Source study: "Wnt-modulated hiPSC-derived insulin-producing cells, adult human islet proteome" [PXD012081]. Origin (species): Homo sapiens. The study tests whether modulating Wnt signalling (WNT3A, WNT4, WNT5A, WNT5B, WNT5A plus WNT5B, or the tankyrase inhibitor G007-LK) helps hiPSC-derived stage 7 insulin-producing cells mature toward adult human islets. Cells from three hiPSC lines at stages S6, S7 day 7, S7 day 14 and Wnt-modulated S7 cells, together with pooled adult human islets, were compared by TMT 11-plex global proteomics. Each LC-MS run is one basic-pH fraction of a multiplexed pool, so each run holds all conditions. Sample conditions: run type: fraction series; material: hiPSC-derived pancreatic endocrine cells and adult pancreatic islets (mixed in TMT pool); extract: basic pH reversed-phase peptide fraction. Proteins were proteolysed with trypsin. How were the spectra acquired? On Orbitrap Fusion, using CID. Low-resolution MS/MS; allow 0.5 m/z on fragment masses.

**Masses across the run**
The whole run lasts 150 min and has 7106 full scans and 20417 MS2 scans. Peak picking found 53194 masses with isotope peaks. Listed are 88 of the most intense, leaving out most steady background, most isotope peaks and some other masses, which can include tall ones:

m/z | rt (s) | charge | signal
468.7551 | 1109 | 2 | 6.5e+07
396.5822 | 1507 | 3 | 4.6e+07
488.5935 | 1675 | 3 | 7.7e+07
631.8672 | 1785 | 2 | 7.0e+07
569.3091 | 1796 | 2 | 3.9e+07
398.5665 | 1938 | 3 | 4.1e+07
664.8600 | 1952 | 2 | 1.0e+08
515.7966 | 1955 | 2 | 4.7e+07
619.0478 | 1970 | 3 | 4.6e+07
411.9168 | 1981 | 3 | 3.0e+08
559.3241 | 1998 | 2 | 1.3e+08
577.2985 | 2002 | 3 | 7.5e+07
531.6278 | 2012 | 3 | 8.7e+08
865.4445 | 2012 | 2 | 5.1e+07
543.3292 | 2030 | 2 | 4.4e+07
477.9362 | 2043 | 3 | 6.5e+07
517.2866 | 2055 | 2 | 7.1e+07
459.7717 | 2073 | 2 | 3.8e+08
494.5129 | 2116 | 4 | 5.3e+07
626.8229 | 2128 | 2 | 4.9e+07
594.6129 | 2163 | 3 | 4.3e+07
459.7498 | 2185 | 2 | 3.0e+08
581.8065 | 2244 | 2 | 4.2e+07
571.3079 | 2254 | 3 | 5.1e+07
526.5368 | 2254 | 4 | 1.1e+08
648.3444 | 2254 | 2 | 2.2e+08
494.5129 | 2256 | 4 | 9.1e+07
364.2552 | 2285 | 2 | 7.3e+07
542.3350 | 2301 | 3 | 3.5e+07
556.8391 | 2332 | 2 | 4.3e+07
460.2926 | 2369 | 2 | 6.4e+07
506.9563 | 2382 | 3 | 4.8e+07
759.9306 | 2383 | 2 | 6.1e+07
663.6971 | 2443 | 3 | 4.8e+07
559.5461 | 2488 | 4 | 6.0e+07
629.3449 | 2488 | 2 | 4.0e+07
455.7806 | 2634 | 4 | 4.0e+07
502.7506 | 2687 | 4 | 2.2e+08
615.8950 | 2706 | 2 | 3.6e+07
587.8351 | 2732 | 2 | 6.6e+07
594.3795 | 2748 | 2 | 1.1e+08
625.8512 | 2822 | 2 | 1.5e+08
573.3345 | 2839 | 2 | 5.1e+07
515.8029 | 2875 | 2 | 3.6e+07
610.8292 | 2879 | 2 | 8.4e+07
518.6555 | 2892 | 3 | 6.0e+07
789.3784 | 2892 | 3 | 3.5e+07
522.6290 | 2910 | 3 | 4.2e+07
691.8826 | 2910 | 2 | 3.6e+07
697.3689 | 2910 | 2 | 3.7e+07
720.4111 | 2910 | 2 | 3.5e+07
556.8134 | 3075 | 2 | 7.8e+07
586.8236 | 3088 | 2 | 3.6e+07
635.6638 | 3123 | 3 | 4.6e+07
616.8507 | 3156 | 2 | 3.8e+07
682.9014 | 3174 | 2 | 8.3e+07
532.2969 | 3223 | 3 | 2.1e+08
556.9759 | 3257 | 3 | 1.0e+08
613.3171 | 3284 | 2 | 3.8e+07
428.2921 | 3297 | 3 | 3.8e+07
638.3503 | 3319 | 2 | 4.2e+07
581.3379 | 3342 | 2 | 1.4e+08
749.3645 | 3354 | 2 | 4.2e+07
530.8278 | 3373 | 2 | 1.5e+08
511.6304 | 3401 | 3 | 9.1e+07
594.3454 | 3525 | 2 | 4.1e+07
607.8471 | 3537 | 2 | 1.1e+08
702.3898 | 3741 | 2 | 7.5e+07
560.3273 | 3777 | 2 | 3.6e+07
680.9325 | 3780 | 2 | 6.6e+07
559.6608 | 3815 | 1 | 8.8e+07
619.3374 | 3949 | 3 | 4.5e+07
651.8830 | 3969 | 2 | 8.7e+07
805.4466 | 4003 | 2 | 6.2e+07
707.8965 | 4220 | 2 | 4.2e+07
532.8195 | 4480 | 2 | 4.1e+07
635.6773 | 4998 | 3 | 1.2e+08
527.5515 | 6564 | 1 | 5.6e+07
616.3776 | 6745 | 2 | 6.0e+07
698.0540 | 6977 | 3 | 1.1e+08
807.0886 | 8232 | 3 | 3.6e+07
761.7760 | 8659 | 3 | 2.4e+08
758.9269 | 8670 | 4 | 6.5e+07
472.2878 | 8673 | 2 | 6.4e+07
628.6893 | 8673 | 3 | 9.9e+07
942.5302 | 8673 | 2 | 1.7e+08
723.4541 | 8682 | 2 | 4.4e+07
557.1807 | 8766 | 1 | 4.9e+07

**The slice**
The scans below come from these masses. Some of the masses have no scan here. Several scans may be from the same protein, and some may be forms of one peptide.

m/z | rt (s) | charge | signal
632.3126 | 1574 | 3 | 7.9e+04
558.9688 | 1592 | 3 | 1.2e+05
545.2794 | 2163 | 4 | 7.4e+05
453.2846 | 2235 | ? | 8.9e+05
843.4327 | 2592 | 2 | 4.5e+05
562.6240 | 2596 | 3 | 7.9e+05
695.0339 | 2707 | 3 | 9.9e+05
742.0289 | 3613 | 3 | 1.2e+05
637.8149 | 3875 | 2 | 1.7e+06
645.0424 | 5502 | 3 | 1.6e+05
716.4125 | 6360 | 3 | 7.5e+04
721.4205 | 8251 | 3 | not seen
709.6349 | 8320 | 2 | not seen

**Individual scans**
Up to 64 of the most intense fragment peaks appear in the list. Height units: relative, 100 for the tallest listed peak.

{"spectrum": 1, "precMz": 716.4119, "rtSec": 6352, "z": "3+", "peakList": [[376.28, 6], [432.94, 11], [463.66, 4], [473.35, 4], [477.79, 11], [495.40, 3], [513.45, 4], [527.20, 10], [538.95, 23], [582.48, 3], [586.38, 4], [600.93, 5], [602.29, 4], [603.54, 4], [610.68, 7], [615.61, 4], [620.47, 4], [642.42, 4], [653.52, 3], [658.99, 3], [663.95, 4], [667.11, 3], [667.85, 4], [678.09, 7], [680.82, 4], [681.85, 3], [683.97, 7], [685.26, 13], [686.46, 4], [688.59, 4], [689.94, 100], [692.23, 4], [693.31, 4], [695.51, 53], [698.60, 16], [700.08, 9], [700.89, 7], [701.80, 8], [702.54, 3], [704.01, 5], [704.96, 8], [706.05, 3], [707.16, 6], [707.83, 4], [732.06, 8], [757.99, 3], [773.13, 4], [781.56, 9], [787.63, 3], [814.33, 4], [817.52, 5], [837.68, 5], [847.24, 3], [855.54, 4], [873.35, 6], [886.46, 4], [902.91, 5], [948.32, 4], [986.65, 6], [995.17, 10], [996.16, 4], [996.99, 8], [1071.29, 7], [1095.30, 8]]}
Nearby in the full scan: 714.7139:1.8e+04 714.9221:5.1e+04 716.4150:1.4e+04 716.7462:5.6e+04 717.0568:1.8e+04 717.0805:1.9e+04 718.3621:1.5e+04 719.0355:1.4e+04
What it could be:
#1 [+229.1629]-K[+229.1629]YNPDSGLEVLAVQR - 99%
Interpreted peaks: 473.35 is y4 | 586.38 is y5 | 685.26 is y6 | 642.42 is y12++ | 432.94 is b3++ | 538.95 is b5++ | 781.56 is b10++

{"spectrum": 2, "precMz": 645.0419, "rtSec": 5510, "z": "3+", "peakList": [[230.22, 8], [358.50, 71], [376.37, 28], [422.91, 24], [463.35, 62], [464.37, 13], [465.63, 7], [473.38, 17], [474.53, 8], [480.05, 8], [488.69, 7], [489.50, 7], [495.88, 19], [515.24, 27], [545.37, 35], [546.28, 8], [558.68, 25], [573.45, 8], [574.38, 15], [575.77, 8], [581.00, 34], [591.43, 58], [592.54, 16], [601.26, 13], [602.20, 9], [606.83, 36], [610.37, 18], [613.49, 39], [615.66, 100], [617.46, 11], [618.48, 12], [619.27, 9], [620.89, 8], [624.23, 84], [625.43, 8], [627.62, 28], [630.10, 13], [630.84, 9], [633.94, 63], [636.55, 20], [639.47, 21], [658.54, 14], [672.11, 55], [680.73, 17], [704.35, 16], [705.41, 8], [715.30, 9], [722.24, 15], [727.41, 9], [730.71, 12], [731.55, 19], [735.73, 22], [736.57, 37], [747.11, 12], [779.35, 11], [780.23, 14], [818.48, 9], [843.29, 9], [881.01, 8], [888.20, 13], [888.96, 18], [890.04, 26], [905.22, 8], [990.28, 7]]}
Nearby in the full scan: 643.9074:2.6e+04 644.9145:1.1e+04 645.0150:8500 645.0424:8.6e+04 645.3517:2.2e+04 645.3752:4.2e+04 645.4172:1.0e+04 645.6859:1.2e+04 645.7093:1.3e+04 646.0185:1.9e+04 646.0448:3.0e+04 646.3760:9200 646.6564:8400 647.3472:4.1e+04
What it could be:
#1 [+229.1629]-TRIDEIASNLQSK[+229.1629] - 99%
Interpreted peaks: 376.37 is y1 | 463.35 is y2 | 591.43 is y3 | 704.35 is y4 | 818.48 is y5 | 488.69 is y7++ | 545.37 is y8++ | 358.50 is b4++ | 422.91 is b5++ | 515.24 is b7++ | 558.68 is b8++ | 615.66 is b9++ | 672.11 is b10++ | 779.35 is b12++ | 573.45 is y3-H2O | 574.38 is y3-NH3 | 639.47 is parent-H2O+++ | 464.37 is y2 isotope | 592.54 is y3 isotope | 705.41 is y4 isotope

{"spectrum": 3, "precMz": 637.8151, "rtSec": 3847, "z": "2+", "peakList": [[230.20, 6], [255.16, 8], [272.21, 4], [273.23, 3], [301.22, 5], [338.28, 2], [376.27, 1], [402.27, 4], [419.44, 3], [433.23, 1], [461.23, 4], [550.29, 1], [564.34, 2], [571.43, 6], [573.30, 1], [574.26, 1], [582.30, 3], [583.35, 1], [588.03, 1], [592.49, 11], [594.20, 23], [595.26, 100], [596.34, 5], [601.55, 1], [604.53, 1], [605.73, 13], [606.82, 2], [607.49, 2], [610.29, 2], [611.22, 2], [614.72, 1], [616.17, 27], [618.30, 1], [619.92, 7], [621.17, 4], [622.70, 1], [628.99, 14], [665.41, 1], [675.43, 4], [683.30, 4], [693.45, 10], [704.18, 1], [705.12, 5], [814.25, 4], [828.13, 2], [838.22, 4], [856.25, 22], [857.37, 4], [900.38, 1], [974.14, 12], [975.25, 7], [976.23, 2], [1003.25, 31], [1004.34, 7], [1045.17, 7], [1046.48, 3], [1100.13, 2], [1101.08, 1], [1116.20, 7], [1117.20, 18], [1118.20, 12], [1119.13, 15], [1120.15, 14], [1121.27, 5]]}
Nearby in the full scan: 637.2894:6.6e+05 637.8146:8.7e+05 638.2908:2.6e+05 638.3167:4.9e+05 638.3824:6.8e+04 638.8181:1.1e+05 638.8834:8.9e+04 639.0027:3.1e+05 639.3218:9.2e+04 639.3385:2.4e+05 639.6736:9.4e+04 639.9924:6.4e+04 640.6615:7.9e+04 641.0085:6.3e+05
What it could be:
#1 [+229.1629]-AC[+57.0215]MTYFPR - 99%
Interpreted peaks: 272.21 is y2 | 582.30 is y4 | 683.30 is y5 | 814.25 is y6 | 974.14 is y7 | 301.22 is b1 | 461.23 is b2 | 592.49 is b3 | 693.45 is b4 | 856.25 is b5 | 1003.25 is b6 | 255.16 is y2-NH3 | 402.27 is y3-NH3 | 675.43 is b4-H2O | 838.22 is b5-H2O | 628.99 is parent-H2O++ | 583.35 is y4 isotope | 857.37 is b5 isotope | 975.25 is y7 isotope | 1004.34 is b6 isotope

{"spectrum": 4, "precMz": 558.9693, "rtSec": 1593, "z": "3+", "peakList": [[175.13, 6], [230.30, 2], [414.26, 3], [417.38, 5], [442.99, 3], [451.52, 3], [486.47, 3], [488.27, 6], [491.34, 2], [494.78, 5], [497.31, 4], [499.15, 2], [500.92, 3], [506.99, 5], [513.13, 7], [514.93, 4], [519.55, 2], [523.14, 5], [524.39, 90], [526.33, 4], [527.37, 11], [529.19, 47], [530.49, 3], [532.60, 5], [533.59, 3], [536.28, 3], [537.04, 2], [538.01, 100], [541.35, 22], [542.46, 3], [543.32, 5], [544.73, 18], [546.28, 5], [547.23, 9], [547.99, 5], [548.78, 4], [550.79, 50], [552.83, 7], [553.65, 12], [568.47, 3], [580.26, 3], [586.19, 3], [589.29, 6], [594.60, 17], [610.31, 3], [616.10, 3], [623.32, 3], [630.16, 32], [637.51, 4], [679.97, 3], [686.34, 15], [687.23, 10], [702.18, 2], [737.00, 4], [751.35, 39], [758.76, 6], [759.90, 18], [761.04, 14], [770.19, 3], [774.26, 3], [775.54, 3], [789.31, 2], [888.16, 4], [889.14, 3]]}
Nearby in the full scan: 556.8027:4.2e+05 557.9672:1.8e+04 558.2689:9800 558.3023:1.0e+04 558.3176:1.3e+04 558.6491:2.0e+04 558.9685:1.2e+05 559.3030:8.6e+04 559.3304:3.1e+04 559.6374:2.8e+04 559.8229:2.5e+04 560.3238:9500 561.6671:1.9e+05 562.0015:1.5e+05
What it could be:
#1 [+229.1629]-RQLC[+57.0215]GGSQAAIER - 99%
Interpreted peaks: 175.13 is y1 | 417.38 is y3 | 488.27 is y4 | 774.26 is y7 | 524.39 is y10++ | 494.78 is b7++ | 594.60 is b9++ | 630.16 is b10++ | 686.34 is b11++ | 751.35 is b12++ | 541.35 is y5-H2O | 542.46 is y5-H2O isotope

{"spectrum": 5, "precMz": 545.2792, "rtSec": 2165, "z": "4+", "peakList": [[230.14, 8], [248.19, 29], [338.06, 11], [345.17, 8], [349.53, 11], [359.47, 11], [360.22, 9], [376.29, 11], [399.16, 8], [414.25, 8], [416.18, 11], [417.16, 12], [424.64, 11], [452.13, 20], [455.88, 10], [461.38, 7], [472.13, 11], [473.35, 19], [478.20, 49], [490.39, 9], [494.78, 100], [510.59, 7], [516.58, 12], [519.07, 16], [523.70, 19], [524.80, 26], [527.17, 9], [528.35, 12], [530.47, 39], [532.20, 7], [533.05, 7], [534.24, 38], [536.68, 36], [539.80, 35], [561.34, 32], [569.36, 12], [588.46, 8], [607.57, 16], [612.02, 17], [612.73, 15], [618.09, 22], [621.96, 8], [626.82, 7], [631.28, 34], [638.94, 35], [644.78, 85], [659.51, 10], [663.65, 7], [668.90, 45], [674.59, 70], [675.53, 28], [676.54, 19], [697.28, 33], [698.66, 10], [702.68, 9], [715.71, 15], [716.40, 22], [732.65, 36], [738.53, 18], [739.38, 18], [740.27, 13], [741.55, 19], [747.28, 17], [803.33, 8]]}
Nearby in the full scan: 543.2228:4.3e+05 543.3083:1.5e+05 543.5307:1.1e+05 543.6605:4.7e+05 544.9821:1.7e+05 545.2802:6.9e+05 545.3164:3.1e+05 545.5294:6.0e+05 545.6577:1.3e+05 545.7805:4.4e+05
What it could be: no reliable match

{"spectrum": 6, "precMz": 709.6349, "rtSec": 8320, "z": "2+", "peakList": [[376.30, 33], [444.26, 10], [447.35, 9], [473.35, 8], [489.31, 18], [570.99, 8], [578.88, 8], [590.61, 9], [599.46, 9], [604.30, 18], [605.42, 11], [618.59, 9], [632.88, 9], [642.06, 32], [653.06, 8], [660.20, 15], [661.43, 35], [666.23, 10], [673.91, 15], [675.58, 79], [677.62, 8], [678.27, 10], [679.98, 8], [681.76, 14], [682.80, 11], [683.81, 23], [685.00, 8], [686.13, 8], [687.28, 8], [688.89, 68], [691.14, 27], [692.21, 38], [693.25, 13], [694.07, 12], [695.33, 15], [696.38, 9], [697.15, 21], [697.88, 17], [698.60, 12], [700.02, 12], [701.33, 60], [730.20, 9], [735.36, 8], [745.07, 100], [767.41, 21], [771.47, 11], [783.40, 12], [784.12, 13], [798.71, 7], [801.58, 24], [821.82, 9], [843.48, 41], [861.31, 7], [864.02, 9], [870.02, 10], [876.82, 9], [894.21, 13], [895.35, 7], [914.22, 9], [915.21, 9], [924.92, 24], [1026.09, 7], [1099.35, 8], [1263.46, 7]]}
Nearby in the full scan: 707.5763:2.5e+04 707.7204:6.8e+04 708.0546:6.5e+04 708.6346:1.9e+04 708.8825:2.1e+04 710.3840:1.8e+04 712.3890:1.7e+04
What it could be: unidentified

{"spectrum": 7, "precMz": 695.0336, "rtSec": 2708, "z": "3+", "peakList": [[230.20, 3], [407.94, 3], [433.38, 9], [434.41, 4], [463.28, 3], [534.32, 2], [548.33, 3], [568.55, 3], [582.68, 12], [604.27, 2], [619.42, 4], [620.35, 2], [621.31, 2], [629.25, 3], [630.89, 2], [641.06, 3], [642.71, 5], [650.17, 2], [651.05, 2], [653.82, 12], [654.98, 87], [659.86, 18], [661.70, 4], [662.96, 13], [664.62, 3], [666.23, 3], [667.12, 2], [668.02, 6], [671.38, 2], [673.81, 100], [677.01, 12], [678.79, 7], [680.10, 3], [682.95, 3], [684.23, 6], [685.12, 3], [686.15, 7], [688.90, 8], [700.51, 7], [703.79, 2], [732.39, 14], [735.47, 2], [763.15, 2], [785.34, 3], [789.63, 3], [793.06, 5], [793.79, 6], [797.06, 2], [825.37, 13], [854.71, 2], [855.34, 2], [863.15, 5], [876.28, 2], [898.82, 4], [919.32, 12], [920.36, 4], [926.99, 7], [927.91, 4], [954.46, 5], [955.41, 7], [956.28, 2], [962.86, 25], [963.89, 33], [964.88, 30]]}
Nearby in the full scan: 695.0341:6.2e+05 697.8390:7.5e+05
What it could be:
#1 [+229.1629]-GSMGNSIMRPNSSASK[+229.1629] at M+1 - 85%
Interpreted peaks: 463.28 is y2 | 621.31 is y4 | 919.32 is y7 | 789.63 is y13++ | 582.68 is b9++ | 630.89 is b10++ | 688.90 is parent-H2O+++ | 920.36 is y7 isotope

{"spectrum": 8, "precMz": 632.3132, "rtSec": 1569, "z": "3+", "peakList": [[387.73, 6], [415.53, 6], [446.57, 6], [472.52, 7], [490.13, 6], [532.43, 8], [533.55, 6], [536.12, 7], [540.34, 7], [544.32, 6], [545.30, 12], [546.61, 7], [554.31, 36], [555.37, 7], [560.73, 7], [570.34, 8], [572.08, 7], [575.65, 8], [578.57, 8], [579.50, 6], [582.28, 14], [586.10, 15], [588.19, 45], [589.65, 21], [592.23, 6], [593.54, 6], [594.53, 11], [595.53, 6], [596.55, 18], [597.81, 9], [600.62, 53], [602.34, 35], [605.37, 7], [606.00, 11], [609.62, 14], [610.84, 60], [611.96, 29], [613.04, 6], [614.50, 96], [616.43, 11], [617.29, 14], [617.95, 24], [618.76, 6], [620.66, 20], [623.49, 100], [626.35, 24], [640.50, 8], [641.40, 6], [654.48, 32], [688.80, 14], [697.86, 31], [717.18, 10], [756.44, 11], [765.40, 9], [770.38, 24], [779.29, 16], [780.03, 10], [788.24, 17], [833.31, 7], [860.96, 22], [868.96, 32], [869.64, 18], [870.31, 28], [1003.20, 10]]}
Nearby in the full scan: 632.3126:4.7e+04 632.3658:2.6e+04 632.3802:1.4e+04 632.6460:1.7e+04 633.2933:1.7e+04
What it could be:
#1 [+229.1629]-YRNQTSQAESYYR - 99%
Interpreted peaks: 588.19 is y4 | 717.18 is y5 | 788.24 is y6 | 554.31 is b7++ | 654.48 is b9++ | 697.86 is b10++ | 779.29 is b11++ | 860.96 is b12++ | 570.34 is y4-H2O | 545.30 is b7-H2O++ | 688.80 is b10-H2O++ | 770.38 is b11-H2O++ or y6-H2O | 626.35 is parent-H2O+++

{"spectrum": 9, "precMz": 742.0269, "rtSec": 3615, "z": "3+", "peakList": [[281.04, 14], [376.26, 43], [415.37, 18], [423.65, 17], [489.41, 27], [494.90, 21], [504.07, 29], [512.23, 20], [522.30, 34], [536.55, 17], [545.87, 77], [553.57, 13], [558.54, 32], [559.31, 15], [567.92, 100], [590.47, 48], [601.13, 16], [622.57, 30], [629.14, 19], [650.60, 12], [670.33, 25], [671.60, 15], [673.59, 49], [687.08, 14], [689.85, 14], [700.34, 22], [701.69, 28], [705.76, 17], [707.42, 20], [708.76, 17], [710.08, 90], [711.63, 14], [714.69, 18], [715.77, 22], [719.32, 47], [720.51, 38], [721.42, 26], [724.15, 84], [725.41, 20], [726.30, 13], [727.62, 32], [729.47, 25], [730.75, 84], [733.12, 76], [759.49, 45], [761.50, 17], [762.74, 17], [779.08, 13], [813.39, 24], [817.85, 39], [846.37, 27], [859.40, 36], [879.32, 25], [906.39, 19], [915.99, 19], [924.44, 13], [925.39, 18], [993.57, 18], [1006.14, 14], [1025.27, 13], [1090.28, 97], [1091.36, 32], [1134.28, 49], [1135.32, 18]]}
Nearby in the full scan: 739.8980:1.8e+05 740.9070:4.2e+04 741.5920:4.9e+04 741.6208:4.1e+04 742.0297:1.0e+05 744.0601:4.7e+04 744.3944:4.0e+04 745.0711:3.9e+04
What it could be:
#1 [+229.1629]-FMNHSC[+57.0215]QPNC[+57.0215]ETLK[+229.1629] - 99%
Interpreted peaks: 376.26 is y1 | 489.41 is y2 | 590.47 is y3 | 719.32 is y4 | 879.32 is y5 | 993.57 is y6 | 545.87 is y7++ | 689.85 is y9++ | 733.12 is y10++ | 924.44 is y13++ | 759.49 is b4 | 846.37 is b5 | 423.65 is b5++ | 567.92 is b7++ | 673.59 is b9++ | 817.85 is b11++ | 925.39 is b13++ | 859.40 is y12++ or b12-H2O++

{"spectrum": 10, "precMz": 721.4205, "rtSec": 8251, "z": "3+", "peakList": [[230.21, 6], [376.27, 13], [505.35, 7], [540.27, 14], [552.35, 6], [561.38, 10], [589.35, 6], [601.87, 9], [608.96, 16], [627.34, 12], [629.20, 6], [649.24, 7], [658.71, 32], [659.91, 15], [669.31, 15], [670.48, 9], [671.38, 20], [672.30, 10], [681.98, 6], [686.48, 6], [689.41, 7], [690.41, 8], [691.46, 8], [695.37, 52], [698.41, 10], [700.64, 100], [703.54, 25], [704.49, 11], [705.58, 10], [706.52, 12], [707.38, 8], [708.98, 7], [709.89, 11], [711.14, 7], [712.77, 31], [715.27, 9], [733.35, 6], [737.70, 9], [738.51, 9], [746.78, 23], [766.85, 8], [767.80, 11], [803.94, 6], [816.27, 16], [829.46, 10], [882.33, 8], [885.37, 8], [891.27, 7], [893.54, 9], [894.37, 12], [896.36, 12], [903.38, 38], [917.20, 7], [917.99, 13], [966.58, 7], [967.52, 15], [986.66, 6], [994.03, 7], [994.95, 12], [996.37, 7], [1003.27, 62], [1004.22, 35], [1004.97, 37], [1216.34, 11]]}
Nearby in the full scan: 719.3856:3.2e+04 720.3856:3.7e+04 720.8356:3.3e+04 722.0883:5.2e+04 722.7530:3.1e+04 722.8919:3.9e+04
What it could be:
#1 [+229.1629]-VNLDQLEQMK[+229.1629]EK[+229.1629] - 90%
Interpreted peaks: 376.27 is y1 | 505.35 is y2 | 561.38 is y5++ | 746.78 is y8++ | 803.94 is y9++ | 917.99 is y11++ | 671.38 is b4 | 829.46 is b10++ | 672.30 is b4 isotope

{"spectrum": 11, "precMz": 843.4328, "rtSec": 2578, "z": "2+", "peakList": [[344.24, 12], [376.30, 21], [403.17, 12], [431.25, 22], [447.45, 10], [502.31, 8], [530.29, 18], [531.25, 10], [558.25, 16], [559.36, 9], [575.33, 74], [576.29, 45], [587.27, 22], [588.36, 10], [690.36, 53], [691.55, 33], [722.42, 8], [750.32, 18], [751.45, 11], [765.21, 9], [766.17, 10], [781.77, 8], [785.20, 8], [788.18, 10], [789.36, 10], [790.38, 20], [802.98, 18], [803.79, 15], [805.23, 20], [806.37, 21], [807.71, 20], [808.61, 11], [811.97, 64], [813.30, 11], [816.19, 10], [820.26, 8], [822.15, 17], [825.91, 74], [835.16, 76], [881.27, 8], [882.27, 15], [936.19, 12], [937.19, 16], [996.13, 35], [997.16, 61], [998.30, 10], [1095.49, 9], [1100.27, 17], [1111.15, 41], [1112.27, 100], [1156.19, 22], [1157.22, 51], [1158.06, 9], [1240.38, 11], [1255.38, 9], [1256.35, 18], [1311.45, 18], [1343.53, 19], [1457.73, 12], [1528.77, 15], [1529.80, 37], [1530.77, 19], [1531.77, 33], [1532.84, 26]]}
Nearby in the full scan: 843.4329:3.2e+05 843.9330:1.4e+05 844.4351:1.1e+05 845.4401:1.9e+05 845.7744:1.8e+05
What it could be:
#1 [+229.1629]-NSVGYMDDQAK[+229.1629] - 99%
Interpreted peaks: 376.30 is y1 | 447.45 is y2 | 575.33 is y3 | 690.36 is y4 | 805.23 is y5 | 936.19 is y6 | 1255.38 is y9 | 344.24 is b1 | 431.25 is b2 | 530.29 is b3 | 587.27 is b4 | 750.32 is b5 | 881.27 is b6 | 558.25 is y3-NH3 | 502.31 is a3 | 403.17 is a2 or y5++ | 588.36 is b4 isotope | 751.45 is b5 isotope

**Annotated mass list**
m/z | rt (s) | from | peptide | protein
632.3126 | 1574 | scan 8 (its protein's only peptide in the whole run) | [+229.1629]-YRNQTSQAESYYR | SMG7 (rests on one peptide)
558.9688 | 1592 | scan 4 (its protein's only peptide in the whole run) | [+229.1629]-RQLC[+57.0215]GGSQAAIER | RANBP9 (rests on one peptide)
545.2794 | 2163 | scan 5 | unassigned | -
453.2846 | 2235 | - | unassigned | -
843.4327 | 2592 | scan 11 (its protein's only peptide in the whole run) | [+229.1629]-NSVGYMDDQAK[+229.1629] | COL5A2 (rests on one peptide)
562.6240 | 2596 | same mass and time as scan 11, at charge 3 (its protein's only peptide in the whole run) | [+229.1629]-NSVGYMDDQAK[+229.1629] | COL5A2 (rests on one peptide)
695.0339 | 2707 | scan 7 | [+229.1629]-GSMGNSIMRPNSSASK[+229.1629] at M+1 | ZNF462
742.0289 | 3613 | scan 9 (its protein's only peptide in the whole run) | [+229.1629]-FMNHSC[+57.0215]QPNC[+57.0215]ETLK[+229.1629] | NSD2 (rests on one peptide)
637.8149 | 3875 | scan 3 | [+229.1629]-AC[+57.0215]MTYFPR | PELP1
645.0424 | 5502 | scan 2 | [+229.1629]-TRIDEIASNLQSK[+229.1629] | ZNF462
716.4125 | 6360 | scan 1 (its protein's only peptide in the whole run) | [+229.1629]-K[+229.1629]YNPDSGLEVLAVQR | DHX33 (rests on one peptide)
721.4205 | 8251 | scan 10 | [+229.1629]-VNLDQLEQMK[+229.1629]EK[+229.1629] | ZNF462
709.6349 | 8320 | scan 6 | unassigned | -

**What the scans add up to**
- Scans 2, 7 and 10: 3 peptides of Zinc finger protein 462 (ZNF462, Q96JM2). These scans cover residues 322-337, 694-706 and 2363-2374 of its 2506 residues.